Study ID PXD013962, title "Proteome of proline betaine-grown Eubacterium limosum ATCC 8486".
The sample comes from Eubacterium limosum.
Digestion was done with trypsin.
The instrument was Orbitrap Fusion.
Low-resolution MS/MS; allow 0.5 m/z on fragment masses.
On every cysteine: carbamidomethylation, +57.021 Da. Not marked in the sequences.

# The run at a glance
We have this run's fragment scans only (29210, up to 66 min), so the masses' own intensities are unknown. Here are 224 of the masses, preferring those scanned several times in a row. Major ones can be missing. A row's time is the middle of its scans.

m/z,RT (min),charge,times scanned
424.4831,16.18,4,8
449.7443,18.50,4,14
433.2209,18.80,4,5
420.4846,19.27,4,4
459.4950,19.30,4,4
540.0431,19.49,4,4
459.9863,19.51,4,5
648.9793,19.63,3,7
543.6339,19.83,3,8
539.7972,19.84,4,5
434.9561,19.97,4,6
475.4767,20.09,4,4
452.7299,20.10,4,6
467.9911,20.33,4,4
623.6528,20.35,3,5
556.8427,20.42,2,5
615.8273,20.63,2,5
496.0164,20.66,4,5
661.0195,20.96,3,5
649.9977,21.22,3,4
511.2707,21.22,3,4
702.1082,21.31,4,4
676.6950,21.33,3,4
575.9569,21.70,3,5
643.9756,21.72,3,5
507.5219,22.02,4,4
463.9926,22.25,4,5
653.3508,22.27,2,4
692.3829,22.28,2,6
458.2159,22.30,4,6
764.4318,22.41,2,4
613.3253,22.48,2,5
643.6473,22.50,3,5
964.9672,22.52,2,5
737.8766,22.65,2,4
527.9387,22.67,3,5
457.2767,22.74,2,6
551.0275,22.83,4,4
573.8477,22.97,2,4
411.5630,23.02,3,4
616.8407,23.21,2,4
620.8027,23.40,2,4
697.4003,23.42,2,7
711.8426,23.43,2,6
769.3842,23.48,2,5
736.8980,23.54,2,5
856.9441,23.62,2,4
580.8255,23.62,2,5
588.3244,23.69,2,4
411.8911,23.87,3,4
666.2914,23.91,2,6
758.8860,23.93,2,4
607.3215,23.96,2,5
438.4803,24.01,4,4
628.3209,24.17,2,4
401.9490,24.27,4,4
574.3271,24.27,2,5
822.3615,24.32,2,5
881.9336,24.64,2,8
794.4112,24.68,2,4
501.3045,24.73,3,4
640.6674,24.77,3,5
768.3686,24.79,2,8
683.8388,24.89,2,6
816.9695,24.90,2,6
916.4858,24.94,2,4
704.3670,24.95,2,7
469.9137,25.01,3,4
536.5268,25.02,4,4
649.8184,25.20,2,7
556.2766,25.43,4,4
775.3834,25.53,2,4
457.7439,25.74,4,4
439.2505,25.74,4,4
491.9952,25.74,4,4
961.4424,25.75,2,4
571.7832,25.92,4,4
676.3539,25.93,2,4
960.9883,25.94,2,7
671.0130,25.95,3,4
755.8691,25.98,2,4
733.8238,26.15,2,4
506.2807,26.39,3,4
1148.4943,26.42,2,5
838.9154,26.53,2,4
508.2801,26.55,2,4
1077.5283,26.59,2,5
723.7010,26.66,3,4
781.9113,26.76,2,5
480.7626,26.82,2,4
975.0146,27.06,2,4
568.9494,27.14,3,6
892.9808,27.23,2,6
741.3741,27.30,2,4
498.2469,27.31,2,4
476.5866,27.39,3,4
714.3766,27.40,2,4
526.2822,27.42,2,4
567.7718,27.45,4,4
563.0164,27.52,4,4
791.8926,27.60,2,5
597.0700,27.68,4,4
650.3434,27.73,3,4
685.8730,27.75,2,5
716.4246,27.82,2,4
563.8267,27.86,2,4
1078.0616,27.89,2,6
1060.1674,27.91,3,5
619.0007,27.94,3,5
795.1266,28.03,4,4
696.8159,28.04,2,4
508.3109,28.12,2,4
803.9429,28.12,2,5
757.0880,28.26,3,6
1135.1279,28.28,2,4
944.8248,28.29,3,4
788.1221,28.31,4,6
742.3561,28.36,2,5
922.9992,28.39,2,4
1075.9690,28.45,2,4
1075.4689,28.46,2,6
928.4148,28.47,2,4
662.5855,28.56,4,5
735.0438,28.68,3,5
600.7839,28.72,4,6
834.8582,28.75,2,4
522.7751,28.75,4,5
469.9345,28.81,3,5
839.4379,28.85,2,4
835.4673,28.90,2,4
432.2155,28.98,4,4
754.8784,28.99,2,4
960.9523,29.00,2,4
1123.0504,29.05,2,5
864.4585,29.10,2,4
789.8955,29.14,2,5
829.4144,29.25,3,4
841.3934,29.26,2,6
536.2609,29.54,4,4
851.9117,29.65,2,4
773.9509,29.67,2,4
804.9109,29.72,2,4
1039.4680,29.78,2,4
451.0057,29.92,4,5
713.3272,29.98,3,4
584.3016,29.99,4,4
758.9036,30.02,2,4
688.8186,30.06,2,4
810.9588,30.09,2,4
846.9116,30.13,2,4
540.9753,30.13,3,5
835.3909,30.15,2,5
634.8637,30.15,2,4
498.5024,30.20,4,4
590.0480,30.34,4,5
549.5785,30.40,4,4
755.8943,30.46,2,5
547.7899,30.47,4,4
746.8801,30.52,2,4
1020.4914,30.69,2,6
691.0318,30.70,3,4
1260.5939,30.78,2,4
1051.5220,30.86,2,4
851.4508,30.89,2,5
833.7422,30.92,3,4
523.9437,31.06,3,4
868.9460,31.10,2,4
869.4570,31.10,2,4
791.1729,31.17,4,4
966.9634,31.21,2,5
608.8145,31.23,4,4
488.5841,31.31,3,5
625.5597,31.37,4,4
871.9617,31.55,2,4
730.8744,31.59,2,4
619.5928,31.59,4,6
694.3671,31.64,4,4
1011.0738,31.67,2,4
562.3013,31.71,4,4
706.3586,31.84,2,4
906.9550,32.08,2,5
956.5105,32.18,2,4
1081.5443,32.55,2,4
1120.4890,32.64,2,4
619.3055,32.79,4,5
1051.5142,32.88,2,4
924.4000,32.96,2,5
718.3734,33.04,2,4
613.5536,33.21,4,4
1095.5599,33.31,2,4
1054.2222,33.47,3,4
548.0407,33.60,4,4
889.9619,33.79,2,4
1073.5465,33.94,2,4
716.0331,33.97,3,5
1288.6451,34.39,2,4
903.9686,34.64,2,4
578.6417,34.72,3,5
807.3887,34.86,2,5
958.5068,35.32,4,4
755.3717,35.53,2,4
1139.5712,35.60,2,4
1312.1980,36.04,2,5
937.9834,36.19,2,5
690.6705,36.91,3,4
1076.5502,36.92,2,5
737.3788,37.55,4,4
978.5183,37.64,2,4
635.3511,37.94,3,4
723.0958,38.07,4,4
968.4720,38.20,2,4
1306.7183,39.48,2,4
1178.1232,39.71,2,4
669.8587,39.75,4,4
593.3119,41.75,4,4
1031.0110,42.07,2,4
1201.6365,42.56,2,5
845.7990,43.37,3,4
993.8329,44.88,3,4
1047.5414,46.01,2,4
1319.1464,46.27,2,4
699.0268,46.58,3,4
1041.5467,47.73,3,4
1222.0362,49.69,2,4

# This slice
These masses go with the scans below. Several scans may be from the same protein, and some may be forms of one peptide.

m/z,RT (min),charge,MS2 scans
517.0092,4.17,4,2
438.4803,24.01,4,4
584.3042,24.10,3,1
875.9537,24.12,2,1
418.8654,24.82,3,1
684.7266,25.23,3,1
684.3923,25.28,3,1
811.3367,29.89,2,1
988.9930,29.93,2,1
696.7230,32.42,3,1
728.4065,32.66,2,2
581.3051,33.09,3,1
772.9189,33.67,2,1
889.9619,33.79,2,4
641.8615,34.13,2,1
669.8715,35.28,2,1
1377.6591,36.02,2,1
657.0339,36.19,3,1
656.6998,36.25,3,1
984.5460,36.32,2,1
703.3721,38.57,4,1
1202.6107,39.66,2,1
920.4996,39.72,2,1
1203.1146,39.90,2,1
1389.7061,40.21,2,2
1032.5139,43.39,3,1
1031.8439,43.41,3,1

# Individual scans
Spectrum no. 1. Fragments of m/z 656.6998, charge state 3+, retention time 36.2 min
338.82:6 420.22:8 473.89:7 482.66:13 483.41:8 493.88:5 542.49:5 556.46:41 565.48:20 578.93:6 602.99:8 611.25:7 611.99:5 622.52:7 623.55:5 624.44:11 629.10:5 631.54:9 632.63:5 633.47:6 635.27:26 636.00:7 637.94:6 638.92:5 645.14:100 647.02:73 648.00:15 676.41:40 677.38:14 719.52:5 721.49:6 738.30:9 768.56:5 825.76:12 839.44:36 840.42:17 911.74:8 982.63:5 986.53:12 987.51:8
Putative peptide: KGLPLLVSSSFYPFLGDK
Conf.: secure, 99%
Protein: BCCT family transporter (PTZ04_19810, A0ABT5UVX4)
Assigned peaks: 647.02 is b12^2, 556.46 is b11-H2O^2, 676.41 is y6, 839.44 is y7, 565.48 is b11^2, 840.42 is y7+i, 677.38 is y6+i, 986.53 is y8, 825.76 is b15^2, 624.44 is y11^2, 420.22 is y7^2, 987.51 is y8+i, 622.52 is b6, 721.49 is b7, 637.94 is b12-H2O^2, 338.82 is y6^2, 982.63 is b10, 493.88 is y8^2

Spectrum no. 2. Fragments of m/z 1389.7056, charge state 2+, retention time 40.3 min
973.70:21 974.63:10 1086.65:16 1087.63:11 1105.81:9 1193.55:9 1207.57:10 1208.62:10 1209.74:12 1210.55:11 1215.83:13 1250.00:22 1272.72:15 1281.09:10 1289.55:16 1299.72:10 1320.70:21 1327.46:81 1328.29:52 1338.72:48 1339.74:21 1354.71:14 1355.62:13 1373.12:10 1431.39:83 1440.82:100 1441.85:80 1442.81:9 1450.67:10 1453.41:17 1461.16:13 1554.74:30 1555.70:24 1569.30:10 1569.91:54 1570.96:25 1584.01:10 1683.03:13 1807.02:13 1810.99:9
Putative peptide: ITYGDYAIQALEPAWITANQIEAAR
Conf.: probable, 90%
Protein: Large ribosomal subunit protein uL16 (rplP, A0A0U3E602)
Assigned peaks: 1440.82 is y13, 1441.85 is y13+i, 1569.91 is y14, 1338.72 is b12, 1570.96 is y14+i, 1320.70 is b12-H2O, 1339.74 is b12+i, 973.70 is y9, 1086.65 is y10, 1272.72 is y11, 1683.03 is y15, 1209.74 is b11, 1210.55 is b11+i, 1087.63 is y10+i, 974.63 is y9+i

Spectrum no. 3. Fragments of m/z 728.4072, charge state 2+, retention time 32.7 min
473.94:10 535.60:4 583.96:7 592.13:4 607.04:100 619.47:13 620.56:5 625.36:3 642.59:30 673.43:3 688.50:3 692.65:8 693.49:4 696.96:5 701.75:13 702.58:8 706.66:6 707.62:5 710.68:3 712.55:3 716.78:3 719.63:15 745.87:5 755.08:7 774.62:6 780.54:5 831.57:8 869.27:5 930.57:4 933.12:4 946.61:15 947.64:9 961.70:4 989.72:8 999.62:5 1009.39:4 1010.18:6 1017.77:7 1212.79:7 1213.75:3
Putative peptide: ATAPGQVTLEDILK
Conf.: probable, 90%
Protein: 3-dehydroquinate dehydratase (aroD, A0AAC9QR29)
Assigned peaks: 607.04 is y11^2, 642.59 is y12^2, 719.63 is prec-H2O^2, 831.57 is y7, 1212.79 is y11, 930.57 is y8, 1213.75 is y11+i, 625.36 is b7, 712.55 is y6-H2O

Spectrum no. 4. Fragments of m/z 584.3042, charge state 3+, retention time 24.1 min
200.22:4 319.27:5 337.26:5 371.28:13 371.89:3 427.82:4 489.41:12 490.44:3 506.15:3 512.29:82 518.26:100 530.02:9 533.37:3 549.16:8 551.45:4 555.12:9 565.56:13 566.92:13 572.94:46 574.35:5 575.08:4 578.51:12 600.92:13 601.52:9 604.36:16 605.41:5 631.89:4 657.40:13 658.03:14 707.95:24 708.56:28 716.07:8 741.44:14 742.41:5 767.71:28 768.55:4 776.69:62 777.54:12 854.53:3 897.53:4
Putative peptide: AQHTLAAGFLHDGGSIR
Conf.: secure, 99%
Protein: YeeE/YedE family protein (B2M23_03325, A0AAC9W1E3)
Assigned peaks: 518.26 is y15^3, 776.69 is y15^2, 767.71 is y15-H2O^2, 707.95 is y14^2, 604.36 is y6, 741.44 is y7, 565.56 is y11^2 or b11-H2O^2, 657.40 is y13^2, 371.28 is y7^2 or y11-H2O^3, 600.92 is y12^2, 489.41 is y5, 578.51 is prec-H2O^3, 530.02 is y10^2, 742.41 is y7+i, 337.26 is b3, 574.35 is b11^2, 319.27 is b3-H2O, 427.82 is y8^2, 551.45 is b5, 200.22 is b2, 897.53 is b9, 631.89 is b12^2, 533.37 is b5-H2O, 490.44 is y5+i, 506.15 is b10^2, 854.53 is y8

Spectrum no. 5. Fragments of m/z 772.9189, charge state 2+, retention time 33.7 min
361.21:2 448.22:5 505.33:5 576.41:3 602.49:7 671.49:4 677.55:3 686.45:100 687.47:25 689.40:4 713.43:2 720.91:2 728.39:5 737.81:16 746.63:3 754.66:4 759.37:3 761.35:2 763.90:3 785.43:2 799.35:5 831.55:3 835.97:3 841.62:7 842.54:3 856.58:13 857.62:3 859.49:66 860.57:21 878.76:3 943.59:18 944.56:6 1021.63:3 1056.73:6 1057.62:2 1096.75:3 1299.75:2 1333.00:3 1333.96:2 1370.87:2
Putative peptide: VLFEISGIPEDVAR
Conf.: secure, 99%
Protein: Large ribosomal subunit protein uL16 (rplP, A0A0U3E602)
Assigned peaks: 686.45 is y6, 859.49 is b8, 687.47 is y6+i, 860.57 is b8+i, 943.59 is y9, 856.58 is y8, 602.49 is b5, 841.62 is b8-H2O, 944.56 is y9+i, 1056.73 is y10, 799.35 is y7, 728.39 is b7-H2O, 671.49 is b6-H2O, 689.40 is b6, 842.54 is b8-H2O+i, 746.63 is b7, 831.55 is a8, 857.62 is y8+i, 1370.87 is b13, 1057.62 is y10+i, 1299.75 is b12

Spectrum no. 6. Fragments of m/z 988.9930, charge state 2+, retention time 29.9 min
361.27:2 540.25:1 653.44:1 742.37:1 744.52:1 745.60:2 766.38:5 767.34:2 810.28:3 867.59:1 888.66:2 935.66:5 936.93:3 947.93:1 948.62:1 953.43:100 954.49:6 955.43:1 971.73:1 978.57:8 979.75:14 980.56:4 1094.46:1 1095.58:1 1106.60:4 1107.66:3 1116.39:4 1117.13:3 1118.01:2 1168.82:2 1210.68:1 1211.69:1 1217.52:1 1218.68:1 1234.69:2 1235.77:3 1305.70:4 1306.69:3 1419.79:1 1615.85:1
Putative peptide: EIDEALAQKPDYLEWR with an M+1 precursor
Conf.: secure, 99%
Protein: 3-dehydroquinate dehydratase (aroD, A0AAC9QR29)
Assigned peaks: 979.75 is prec-H2O^2, 978.57 is y7, 766.38 is y5, 1305.70 is y10, 1106.60 is y8, 1306.69 is y10+i, 810.28 is y13^2, 1107.66 is y8+i, 1234.69 is y9, 767.34 is y5+i, 361.27 is y2, 1210.68 is b11, 742.37 is b7, 1211.69 is b11+i, 1615.85 is b14, 540.25 is b5-H2O

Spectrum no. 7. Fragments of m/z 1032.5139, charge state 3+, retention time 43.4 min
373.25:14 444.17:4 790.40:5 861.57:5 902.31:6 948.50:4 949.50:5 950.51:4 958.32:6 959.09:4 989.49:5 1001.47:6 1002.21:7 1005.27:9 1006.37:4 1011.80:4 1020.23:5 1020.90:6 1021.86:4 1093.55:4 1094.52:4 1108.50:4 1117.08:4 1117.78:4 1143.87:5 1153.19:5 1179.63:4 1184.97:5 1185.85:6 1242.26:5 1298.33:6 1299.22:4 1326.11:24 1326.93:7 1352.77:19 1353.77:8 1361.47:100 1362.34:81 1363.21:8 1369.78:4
Putative peptide: ENLAAILPALDHGLEMLLSSGSADCAAPEK with an M+2 precursor
Conf.: probable, 85%
Protein: Molybdenum cofactor biosynthesis protein (B2M23_19920, A0AAC9W510)
Assigned peaks: 1361.47 is b27^2, 1326.11 is b26^2, 373.25 is y3, 1005.27 is y10, 958.32 is b18^2, 1298.33 is y25^2, 861.57 is y8, 790.40 is y7, 444.17 is y4, 1117.08 is b22^2, 1179.63 is y12, 948.50 is y9, 1006.37 is y10+i

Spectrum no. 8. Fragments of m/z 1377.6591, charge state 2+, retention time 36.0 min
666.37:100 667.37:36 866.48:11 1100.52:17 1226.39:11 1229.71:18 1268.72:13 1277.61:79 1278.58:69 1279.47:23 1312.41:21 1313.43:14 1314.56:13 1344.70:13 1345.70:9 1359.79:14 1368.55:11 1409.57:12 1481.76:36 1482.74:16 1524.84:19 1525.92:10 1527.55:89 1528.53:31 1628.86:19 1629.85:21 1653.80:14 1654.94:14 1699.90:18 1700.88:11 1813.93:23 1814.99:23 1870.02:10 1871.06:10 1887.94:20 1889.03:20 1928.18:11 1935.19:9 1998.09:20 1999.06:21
Putative peptide: no reliable match

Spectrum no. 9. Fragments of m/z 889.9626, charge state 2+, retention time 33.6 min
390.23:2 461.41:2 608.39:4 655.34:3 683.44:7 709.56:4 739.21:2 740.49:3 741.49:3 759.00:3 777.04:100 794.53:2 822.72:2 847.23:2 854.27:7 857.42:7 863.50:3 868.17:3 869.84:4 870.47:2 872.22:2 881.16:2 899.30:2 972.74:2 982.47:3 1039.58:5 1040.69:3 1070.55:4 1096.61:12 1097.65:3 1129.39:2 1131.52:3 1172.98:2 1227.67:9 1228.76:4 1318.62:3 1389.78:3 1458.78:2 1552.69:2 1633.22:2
Putative peptide: ILPEVMGGCLTFASGVK
Conf.: secure, 99%
Protein: 3-dehydroquinate dehydratase (aroD, A0AAC9QR29)
Assigned peaks: 777.04 is y15^2, 1096.61 is y11, 1227.67 is y12, 683.44 is b6, 1039.58 is y10, 709.56 is y7, 1070.55 is b10, 1228.76 is y12+i, 608.39 is y6, 1318.62 is b12, 740.49 is b7, 1097.65 is y11+i, 982.47 is y9, 1040.69 is y10+i, 1389.78 is b13, 881.16 is prec-H2O^2, 461.41 is y5, 1552.69 is y15, 390.23 is y4, 1458.78 is b14-H2O

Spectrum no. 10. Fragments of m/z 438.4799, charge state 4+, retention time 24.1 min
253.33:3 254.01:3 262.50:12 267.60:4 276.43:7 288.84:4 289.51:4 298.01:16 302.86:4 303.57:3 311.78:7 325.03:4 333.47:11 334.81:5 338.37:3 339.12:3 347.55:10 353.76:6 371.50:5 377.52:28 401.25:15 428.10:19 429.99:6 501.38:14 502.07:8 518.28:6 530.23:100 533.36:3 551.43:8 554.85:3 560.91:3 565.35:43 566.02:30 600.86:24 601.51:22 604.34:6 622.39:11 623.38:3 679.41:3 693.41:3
The same neutral mass as scan 4, in a different charge state and at about the same time. Recurring here: scan 4's b5, y8^2, y10^2 and y12^2.
Putative peptide: AQHTLAAGFLHDGGSIR
Conf.: secure, 99%
Protein: YeeE/YedE family protein (B2M23_03325, A0AAC9W1E3)
Assigned peaks: 530.23 is y10^2, 565.35 is y11^2, 377.52 is y11^3 or b11-H2O^3, 600.86 is y12^2, 428.10 is y8^2, 401.25 is y12^3, 501.38 is y9^2, 622.39 is b6, 551.43 is b5, 623.38 is b6+i, 533.36 is b5-H2O, 693.41 is b7

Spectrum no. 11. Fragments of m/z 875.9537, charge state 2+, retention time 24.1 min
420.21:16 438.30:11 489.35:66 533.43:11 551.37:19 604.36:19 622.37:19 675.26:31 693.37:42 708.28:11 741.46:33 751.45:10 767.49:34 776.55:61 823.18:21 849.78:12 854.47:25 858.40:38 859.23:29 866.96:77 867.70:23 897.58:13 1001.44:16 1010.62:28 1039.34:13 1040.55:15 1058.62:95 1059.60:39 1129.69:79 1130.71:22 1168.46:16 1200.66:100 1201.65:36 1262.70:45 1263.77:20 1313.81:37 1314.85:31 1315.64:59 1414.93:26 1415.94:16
The same neutral mass as scan 4, in a different charge state and at about the same time. Recurring here: scan 4's b5, b9, y5, y7, y8, y14^2 and y15^2.
Putative peptide: AQHTLAAGFLHDGGSIR
Conf.: secure, 99%
Protein: YeeE/YedE family protein (B2M23_03325, A0AAC9W1E3)
Assigned peaks: 1200.66 is y12, 1058.62 is y10, 1129.69 is y11, 866.96 is prec-H2O^2, 489.35 is y5, 776.55 is y15^2, 1262.70 is b12, 693.37 is b7, 1059.60 is y10+i, 1313.81 is y13, 1201.65 is y12+i, 741.46 is y7, 1314.85 is y13+i, 1010.62 is b10, 1414.93 is y14, 854.47 is y8, 1130.71 is y11+i, 1263.77 is b12+i, 604.36 is y6 or b6-H2O, 551.37 is b5, 622.37 is b6, 1415.94 is y14+i, 420.21 is b4-H2O, 1001.44 is y9, 1040.55 is y10-H2O, 897.58 is b9, 708.28 is y14^2, 533.43 is b5-H2O, 438.30 is b4

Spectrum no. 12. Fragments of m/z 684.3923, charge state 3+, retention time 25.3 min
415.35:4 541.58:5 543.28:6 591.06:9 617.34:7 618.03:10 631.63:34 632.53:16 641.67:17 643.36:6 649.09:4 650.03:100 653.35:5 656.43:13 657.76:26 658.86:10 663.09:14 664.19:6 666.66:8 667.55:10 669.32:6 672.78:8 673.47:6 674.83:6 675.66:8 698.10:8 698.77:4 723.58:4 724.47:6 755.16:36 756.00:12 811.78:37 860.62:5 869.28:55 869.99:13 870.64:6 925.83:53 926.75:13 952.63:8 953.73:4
Putative peptide: SNLDINLTTGGNKPILKPR
Conf.: probable, 90%
Protein: FtsQ-type POTRA domain-containing protein (PTZ04_06625, A0ABT5UPM6)
Assigned peaks: 869.28 is y16^2, 925.83 is y17^2, 811.78 is y15^2, 755.16 is y14^2, 641.67 is y12^2, 591.06 is y11^2, 698.10 is y13^2, 543.28 is b5, 723.58 is y6

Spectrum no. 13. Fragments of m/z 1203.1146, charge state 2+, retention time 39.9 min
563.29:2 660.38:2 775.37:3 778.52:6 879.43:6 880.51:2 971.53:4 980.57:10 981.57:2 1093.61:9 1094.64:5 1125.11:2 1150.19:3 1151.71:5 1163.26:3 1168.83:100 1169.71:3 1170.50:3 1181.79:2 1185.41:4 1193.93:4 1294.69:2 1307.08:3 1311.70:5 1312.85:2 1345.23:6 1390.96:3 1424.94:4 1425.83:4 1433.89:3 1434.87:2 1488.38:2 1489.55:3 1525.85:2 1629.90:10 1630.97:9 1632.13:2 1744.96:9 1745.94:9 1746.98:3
Putative peptide: SLCDAIDPVNLILTTGGTGFSPR with an M+1 precursor
Conf.: probable, 90%
Protein: Molybdenum cofactor biosynthesis protein (B2M23_19920, A0AAC9W510)
Assigned peaks: 980.57 is y10, 1629.90 is y16, 1093.61 is y11, 1630.97 is y16+i, 1744.96 is y17, 1745.94 is y17+i, 879.43 is y9, 778.52 is y8, 1094.64 is y11+i, 1311.70 is b12, 971.53 is b9, 1425.83 is b13+i, 1424.94 is b13, 1433.89 is y14, 1150.19 is y22-H2O^2, 775.37 is b7, 1312.85 is b12+i, 1434.87 is y14+i, 1294.69 is b12-NH3, 880.51 is y9+i, 1525.85 is b14, 563.29 is y5, 981.57 is y10+i, 660.38 is b6

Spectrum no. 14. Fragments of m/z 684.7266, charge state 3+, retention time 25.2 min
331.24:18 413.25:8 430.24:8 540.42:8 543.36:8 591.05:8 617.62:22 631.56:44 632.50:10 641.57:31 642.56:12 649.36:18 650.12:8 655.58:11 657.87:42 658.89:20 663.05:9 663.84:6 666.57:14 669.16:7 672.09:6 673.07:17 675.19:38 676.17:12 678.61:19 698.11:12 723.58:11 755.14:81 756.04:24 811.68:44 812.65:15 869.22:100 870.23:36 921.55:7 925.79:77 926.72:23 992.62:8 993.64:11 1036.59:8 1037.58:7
Putative peptide: SNLDINLTTGGNKPILKPR with an M+1 precursor
Conf.: secure, 99%
Protein: FtsQ-type POTRA domain-containing protein (PTZ04_06625, A0ABT5UPM6)
Assigned peaks: 869.22 is y16^2, 755.14 is y14^2, 925.79 is y17^2, 811.68 is y15^2, 641.57 is y12^2, 617.62 is y17^3, 678.61 is prec-H2O^3, 698.11 is y13^2, 723.58 is y6, 655.58 is y18^3, 430.24 is b4, 413.25 is b4-NH3, 543.36 is b5, 540.42 is y10^2, 591.05 is y11^2

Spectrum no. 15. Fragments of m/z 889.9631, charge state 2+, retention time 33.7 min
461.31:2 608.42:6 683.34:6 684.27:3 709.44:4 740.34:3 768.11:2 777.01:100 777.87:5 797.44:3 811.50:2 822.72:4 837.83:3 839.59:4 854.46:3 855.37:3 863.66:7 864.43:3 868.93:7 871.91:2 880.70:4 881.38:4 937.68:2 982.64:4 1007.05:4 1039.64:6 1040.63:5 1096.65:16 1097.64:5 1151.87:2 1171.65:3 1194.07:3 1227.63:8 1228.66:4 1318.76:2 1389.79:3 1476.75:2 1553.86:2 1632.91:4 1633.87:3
Same precursor as scan 9 and at about the same time. Recurring here: scan 9's y5, y6, y7, y9, y10, y11, y12 and y15^2.
Putative peptide: ILPEVMGGCLTFASGVK
Conf.: secure, 99%
Protein: 3-dehydroquinate dehydratase (aroD, A0AAC9QR29)
Assigned peaks: 777.01 is y15^2, 1096.65 is y11, 1227.63 is y12, 683.34 is b6, 608.42 is y6, 1039.64 is y10, 1040.63 is y10+i, 1097.64 is y11+i, 1228.66 is y12+i, 982.64 is y9, 709.44 is y7, 1632.91 is b16, 740.34 is b7, 1389.79 is b13, 1171.65 is b11, 684.27 is b6+i, 1633.87 is b16+i, 797.44 is b8, 1476.75 is b14, 1318.76 is b12, 461.31 is y5

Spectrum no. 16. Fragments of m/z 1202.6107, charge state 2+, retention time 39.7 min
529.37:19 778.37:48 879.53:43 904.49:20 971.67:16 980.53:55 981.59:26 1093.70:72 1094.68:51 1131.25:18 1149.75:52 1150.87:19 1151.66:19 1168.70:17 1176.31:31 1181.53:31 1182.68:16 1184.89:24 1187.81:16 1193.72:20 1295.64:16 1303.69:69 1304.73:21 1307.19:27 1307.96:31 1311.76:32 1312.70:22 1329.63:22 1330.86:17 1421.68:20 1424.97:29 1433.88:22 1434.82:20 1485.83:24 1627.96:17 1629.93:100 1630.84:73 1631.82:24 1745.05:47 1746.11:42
Putative peptide: SLCDAIDPVNLILTTGGTGFSPR
Conf.: probable, 90%
Protein: Molybdenum cofactor biosynthesis protein (B2M23_19920, A0AAC9W510)
Assigned peaks: 1629.93 is y16, 1630.84 is y16+i, 1093.70 is y11, 980.53 is y10, 1094.68 is y11+i, 778.37 is y8, 1745.05 is y17, 879.53 is y9, 1746.11 is y17+i, 1311.76 is b12, 1424.97 is b13, 981.59 is y10+i, 1433.88 is y14, 1312.70 is b12+i, 1434.82 is y14+i, 1193.72 is prec-H2O^2, 529.37 is b5-H2O, 971.67 is b9

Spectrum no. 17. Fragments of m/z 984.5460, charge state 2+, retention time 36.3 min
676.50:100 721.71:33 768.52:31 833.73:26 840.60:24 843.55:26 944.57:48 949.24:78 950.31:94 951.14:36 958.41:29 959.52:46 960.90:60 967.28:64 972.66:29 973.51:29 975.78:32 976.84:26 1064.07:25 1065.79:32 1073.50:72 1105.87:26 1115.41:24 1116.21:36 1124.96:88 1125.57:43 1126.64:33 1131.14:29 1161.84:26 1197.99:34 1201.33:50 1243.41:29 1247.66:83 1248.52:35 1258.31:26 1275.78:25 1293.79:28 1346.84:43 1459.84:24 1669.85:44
Putative peptide: KGLPLLVSSSFYPFLGDK
Conf.: probable, 90%
Protein: BCCT family transporter (PTZ04_19810, A0ABT5UVX4)
Assigned peaks: 676.50 is y6, 1247.66 is y11, 1073.50 is y9, 1669.85 is y15, 1346.84 is y12, 1248.52 is y11+i, 721.71 is b7, 975.78 is prec-H2O^2, 1275.78 is b12-NH3, 1459.84 is y13

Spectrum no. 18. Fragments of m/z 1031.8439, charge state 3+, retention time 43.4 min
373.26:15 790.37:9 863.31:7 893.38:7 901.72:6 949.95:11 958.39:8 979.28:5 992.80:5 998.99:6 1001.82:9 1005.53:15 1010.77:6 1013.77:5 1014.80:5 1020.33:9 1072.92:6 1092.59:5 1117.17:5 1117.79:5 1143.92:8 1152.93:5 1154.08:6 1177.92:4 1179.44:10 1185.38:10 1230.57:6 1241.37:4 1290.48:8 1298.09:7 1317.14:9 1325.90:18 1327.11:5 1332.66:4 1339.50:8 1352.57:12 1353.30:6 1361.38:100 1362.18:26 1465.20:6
Putative peptide: ENLAAILPALDHGLEMLLSSGSADCAAPEK
Conf.: probable, 90%
Protein: Molybdenum cofactor biosynthesis protein (B2M23_19920, A0AAC9W510)
Assigned peaks: 1361.38 is b27^2, 1325.90 is b26^2, 373.26 is y3, 1005.53 is y10, 1352.57 is b27-H2O^2 or b27-NH3^2, 1185.38 is y23^2, 1179.44 is y12, 1001.82 is b19^2, 790.37 is y7, 958.39 is b18^2, 1290.48 is b25^2, 1298.09 is y25^2, 901.72 is b17^2, 1465.20 is b29-H2O^2, 1117.17 is b22^2, 992.80 is b19-H2O^2, 1152.93 is b23^2, 1092.59 is y11

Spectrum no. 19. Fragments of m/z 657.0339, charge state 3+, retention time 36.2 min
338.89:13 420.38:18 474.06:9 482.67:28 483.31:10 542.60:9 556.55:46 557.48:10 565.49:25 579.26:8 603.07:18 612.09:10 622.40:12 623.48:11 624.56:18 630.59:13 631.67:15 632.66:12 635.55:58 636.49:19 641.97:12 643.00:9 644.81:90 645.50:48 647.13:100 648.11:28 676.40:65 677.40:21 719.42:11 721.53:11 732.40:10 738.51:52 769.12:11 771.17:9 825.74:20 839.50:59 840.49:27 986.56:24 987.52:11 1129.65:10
Putative peptide: KGLPLLVSSSFYPFLGDK with an M+1 precursor
Conf.: probable, 90%
Protein: BCCT family transporter (PTZ04_19810, A0ABT5UVX4)
Assigned peaks: 647.13 is b12^2, 676.40 is y6, 839.50 is y7, 556.55 is b11-H2O^2, 840.49 is y7+i, 565.49 is b11^2, 986.56 is y8, 677.40 is y6+i, 825.74 is b15^2, 420.38 is y7^2, 624.56 is y11^2, 338.89 is y6^2, 622.40 is b6, 987.52 is y8+i, 721.53 is b7, 769.12 is b14^2, 1129.65 is b11, 579.26 is y5

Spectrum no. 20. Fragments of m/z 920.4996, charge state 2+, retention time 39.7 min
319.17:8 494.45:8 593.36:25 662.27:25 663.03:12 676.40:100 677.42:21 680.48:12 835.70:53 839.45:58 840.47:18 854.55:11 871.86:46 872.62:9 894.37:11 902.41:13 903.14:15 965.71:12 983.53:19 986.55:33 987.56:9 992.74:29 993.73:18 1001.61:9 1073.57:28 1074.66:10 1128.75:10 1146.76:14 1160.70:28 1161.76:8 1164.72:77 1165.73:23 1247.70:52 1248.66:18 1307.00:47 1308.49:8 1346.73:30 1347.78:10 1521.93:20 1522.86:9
Relative to scan 17, this peptide measures about 128.09 Da lighter. Shared peaks include that scan's y6, y9, y11 and y12. Moved by the same mass: that scan's b7 to 593.36 (b6 here).
Putative peptide: GLPLLVSSSFYPFLGDK
Conf.: secure, 99%
Protein: BCCT family transporter (PTZ04_19810, A0ABT5UVX4)
Assigned peaks: 676.40 is y6, 1164.72 is b11, 839.45 is y7, 835.70 is y15^2, 1247.70 is y11, 986.55 is y8, 1346.73 is y12, 1073.57 is y9, 1160.70 is y10, 593.36 is b6, 1165.73 is b11+i, 677.42 is y6+i, 1521.93 is b14, 983.53 is b10-H2O, 1248.66 is y11+i, 840.47 is y7+i, 1146.76 is b11-H2O, 680.48 is b7, 854.55 is b9, 1074.66 is y9+i, 1347.78 is y12+i, 1522.86 is b14+i, 1001.61 is b10, 987.56 is y8+i, 319.17 is y3, 494.45 is b5, 1161.76 is y10+i

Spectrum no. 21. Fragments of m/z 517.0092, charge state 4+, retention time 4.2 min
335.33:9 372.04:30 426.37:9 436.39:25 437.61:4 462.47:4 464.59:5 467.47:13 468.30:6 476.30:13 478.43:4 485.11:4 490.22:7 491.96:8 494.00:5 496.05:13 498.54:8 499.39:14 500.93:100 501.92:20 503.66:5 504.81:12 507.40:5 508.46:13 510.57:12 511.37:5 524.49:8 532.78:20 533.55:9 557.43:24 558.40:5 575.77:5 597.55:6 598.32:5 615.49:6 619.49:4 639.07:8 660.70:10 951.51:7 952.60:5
Putative peptide: not identified

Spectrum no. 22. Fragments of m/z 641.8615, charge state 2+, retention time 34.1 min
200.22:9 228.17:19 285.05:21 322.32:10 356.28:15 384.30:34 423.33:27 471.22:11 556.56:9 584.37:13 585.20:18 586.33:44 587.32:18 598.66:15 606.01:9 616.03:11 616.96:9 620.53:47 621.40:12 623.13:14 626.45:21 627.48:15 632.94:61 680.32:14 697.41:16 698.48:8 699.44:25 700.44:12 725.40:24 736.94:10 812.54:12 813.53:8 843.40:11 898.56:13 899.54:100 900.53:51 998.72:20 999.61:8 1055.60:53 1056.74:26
Putative peptide: NLGVSLIYTFR
Conf.: secure, 99%
Protein: 3-dehydroquinate dehydratase (aroD, A0AAC9QR29)
Assigned peaks: 899.54 is y7, 632.94 is prec-H2O^2, 1055.60 is y9, 900.53 is y7+i, 586.33 is y4, 384.30 is b4, 423.33 is y3, 1056.74 is y9+i, 699.44 is y5, 285.05 is b3, 998.72 is y8, 228.17 is b2, 587.32 is y4+i, 697.41 is b7, 356.28 is a4, 584.37 is b6, 812.54 is y6, 700.44 is y5+i, 471.22 is b5, 843.40 is b8-NH3, 322.32 is y2, 200.22 is a2, 999.61 is y8+i, 813.53 is y6+i, 698.48 is b7+i

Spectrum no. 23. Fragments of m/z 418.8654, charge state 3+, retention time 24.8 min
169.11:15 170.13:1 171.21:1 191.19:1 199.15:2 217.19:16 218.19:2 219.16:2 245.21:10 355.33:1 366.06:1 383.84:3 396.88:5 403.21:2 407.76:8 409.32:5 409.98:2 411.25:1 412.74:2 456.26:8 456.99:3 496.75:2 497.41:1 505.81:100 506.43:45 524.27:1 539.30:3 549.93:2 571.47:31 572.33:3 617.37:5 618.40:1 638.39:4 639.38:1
Putative peptide: LMVSYHDFDK
Conf.: secure, 99%
Protein: 3-dehydroquinate dehydratase (aroD, A0AAC9QR29)
Assigned peaks: 505.81 is y8^2, 571.47 is y9^2, 217.19 is a2, 245.21 is b2, 456.26 is y7^2, 409.32 is y3, 403.21 is a4, 412.74 is y6^2

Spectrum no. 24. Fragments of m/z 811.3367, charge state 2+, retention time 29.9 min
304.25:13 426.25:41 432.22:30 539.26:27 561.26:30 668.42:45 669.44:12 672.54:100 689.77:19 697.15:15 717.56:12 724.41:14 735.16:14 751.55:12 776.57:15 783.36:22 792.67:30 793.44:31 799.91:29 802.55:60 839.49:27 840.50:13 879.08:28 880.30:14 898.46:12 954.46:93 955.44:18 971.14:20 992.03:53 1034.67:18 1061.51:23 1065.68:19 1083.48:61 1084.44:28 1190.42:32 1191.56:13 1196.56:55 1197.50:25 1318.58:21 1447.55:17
Putative peptide: DYFLEDDYEQER
Conf.: secure, 99%
Protein: 3-dehydroquinate dehydratase (aroD, A0AAC9QR29)
Assigned peaks: 672.54 is y10^2, 954.46 is y7, 1083.48 is y8, 802.55 is prec-H2O^2, 1196.56 is y9, 668.42 is b5, 426.25 is b3, 1190.42 is b9, 561.26 is y4, 432.22 is y3, 1084.44 is y8+i, 539.26 is b4, 839.49 is y6, 1197.50 is y9+i, 1061.51 is b8, 783.36 is b6, 1318.58 is b10, 955.44 is y7+i, 1447.55 is b11, 724.41 is y5, 304.25 is y2, 1191.56 is b9+i, 840.50 is y6+i, 898.46 is b7, 669.44 is b5+i

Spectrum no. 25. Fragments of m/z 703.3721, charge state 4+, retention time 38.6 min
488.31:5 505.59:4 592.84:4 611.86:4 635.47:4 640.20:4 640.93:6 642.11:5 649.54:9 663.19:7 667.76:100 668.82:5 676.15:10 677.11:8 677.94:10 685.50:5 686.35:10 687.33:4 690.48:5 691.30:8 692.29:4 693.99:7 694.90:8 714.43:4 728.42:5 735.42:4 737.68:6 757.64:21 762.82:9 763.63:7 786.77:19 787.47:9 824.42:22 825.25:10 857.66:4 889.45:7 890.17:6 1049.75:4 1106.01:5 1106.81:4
Putative peptide: SGPVIAGMLDKDLYEVVHTAILPDEK
Conf.: probable, 90%
Protein: Molybdenum cofactor biosynthesis protein (B2M23_19920, A0AAC9W510)
Assigned peaks: 824.42 is y22^3, 757.64 is y13^2, 676.15 is y12^2 or b19^3, 649.54 is b13^2, 762.82 is y20^3, 488.31 is y4, 714.43 is y6, 592.84 is b12^2

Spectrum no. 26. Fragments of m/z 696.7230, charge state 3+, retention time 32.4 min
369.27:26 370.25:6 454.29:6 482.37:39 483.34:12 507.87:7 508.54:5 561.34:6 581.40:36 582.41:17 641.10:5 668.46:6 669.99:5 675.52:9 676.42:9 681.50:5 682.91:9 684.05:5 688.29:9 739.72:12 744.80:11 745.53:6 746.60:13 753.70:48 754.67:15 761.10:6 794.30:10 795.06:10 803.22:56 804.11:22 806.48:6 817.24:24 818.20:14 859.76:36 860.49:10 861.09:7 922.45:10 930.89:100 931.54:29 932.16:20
Putative peptide: unknown

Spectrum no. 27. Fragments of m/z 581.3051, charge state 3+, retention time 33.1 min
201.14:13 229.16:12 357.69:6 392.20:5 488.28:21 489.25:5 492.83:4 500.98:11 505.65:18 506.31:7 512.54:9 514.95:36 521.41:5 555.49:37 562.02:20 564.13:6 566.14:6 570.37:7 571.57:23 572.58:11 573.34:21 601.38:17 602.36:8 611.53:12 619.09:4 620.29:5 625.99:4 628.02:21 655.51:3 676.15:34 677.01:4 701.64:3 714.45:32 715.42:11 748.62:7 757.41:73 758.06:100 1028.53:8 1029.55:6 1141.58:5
Compared with scan 25, the neutral mass is about 1068.57 Da lighter. The peaks in common include that scan's y4, y6 and y13^2.
Putative peptide: DLYEVVHTAILPDEK
Conf.: secure, 99%
Protein: Molybdenum cofactor biosynthesis protein (B2M23_19920, A0AAC9W510)
Assigned peaks: 757.41 is y13^2, 514.95 is b9^2, 676.15 is y12^2, 714.45 is y6, 571.57 is b10^2, 628.02 is b11^2, 488.28 is y4, 562.02 is y10^2, 505.65 is y13^3 or b9-H2O^2, 601.38 is y5, 201.14 is a2, 229.16 is b2, 611.53 is y11^2, 715.42 is y6+i, 512.54 is y9^2, 1028.53 is b9, 748.62 is y13-H2O^2, 1029.55 is b9+i, 357.69 is y6^2, 489.25 is y4+i, 392.20 is b3, 620.29 is b5, 521.41 is b4, 1141.58 is b10, 619.09 is b11-H2O^2

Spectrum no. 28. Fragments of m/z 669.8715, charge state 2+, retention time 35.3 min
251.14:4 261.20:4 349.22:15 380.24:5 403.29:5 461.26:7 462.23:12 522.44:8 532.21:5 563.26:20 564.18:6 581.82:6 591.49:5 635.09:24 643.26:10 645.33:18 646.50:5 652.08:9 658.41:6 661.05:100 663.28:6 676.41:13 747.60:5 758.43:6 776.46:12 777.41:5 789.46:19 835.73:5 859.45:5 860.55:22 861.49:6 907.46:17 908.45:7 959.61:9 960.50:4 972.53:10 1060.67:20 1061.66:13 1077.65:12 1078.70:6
Putative peptide: MFTVAILTLSDK
Conf.: secure, 99%
Protein: Molybdenum cofactor biosynthesis protein (B2M23_19920, A0AAC9W510)
Assigned peaks: 661.05 is prec-H2O^2, 860.55 is y8, 1060.67 is y10, 563.26 is y5, 789.46 is y7, 645.33 is b6-H2O, 349.22 is y3, 676.41 is y6, 1061.66 is y10+i, 1077.65 is b10, 462.23 is y4, 776.46 is b7, 972.53 is b9-H2O, 959.61 is y9, 461.26 is b4-H2O, 758.43 is b7-H2O, 861.49 is y8+i, 564.18 is y5+i, 658.41 is y6-H2O, 663.28 is b6, 1078.70 is b10+i, 646.50 is b6-H2O+i, 532.21 is b5-H2O, 380.24 is b3, 859.45 is b8-H2O, 777.41 is b7+i, 960.50 is y9+i, 261.20 is b2-H2O, 251.14 is a2

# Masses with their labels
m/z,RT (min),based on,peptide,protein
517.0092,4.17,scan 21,unknown,-
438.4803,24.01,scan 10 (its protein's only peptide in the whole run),AQHTLAAGFLHDGGSIR,YeeE/YedE family protein (A0AAC9W1E3) (rests on one peptide)
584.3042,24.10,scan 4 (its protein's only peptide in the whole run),AQHTLAAGFLHDGGSIR,YeeE/YedE family protein (A0AAC9W1E3) (rests on one peptide)
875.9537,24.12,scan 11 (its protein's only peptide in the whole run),AQHTLAAGFLHDGGSIR,YeeE/YedE family protein (A0AAC9W1E3) (rests on one peptide)
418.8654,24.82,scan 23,LMVSYHDFDK,aroD
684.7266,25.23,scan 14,SNLDINLTTGGNKPILKPR with an M+1 precursor,FtsQ-type POTRA domain-containing protein (A0ABT5UPM6)
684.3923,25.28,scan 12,SNLDINLTTGGNKPILKPR,FtsQ-type POTRA domain-containing protein (A0ABT5UPM6)
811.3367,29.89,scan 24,DYFLEDDYEQER,aroD
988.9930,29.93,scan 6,EIDEALAQKPDYLEWR with an M+1 precursor,aroD
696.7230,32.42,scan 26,unknown,-
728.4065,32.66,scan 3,ATAPGQVTLEDILK,aroD
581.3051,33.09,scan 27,DLYEVVHTAILPDEK,Molybdenum cofactor biosynthesis protein (A0AAC9W510)
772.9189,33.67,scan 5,VLFEISGIPEDVAR,rplP
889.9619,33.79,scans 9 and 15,ILPEVMGGCLTFASGVK,aroD
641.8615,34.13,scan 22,NLGVSLIYTFR,aroD
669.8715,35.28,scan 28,MFTVAILTLSDK,Molybdenum cofactor biosynthesis protein (A0AAC9W510)
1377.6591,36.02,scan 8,unknown,-
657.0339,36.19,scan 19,KGLPLLVSSSFYPFLGDK with an M+1 precursor,BCCT family transporter (A0ABT5UVX4)
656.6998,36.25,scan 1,KGLPLLVSSSFYPFLGDK,BCCT family transporter (A0ABT5UVX4)
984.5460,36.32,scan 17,KGLPLLVSSSFYPFLGDK,BCCT family transporter (A0ABT5UVX4)
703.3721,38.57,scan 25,SGPVIAGMLDKDLYEVVHTAILPDEK,Molybdenum cofactor biosynthesis protein (A0AAC9W510)
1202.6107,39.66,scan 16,SLCDAIDPVNLILTTGGTGFSPR,Molybdenum cofactor biosynthesis protein (A0AAC9W510)
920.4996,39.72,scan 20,GLPLLVSSSFYPFLGDK,BCCT family transporter (A0ABT5UVX4)
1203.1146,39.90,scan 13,SLCDAIDPVNLILTTGGTGFSPR with an M+1 precursor,Molybdenum cofactor biosynthesis protein (A0AAC9W510)
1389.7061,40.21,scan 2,ITYGDYAIQALEPAWITANQIEAAR,rplP
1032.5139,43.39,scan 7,ENLAAILPALDHGLEMLLSSGSADCAAPEK with an M+2 precursor,Molybdenum cofactor biosynthesis protein (A0AAC9W510)
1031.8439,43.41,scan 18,ENLAAILPALDHGLEMLLSSGSADCAAPEK,Molybdenum cofactor biosynthesis protein (A0AAC9W510)

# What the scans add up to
- Scans 1, 17, 19 and 20: 2 peptides of BCCT family transporter (PTZ04_19810, A0ABT5UVX4). These scans cover residues 163-180 of its 505 residues.
- Scans 2 and 5: 2 peptides of Large ribosomal subunit protein uL16 (rplP, A0A0U3E602). These scans cover residues 27-51 and 102-115 of its 142 residues.
- Scans 3, 6, 9, 15, 22, 23 and 24: 6 peptides of 3-dehydroquinate dehydratase (aroD, A0AAC9QR29). These scans cover residues 24-39, 41-52, 60-70, 126-135 and 201-231 of its 238 residues.
- Scans 7, 13, 16, 18, 25, 27 and 28: 5 peptides of Molybdenum cofactor biosynthesis protein (B2M23_19920, A0AAC9W510). These scans cover residues 1-12, 22-47, 56-78 and 138-167 of its 167 residues.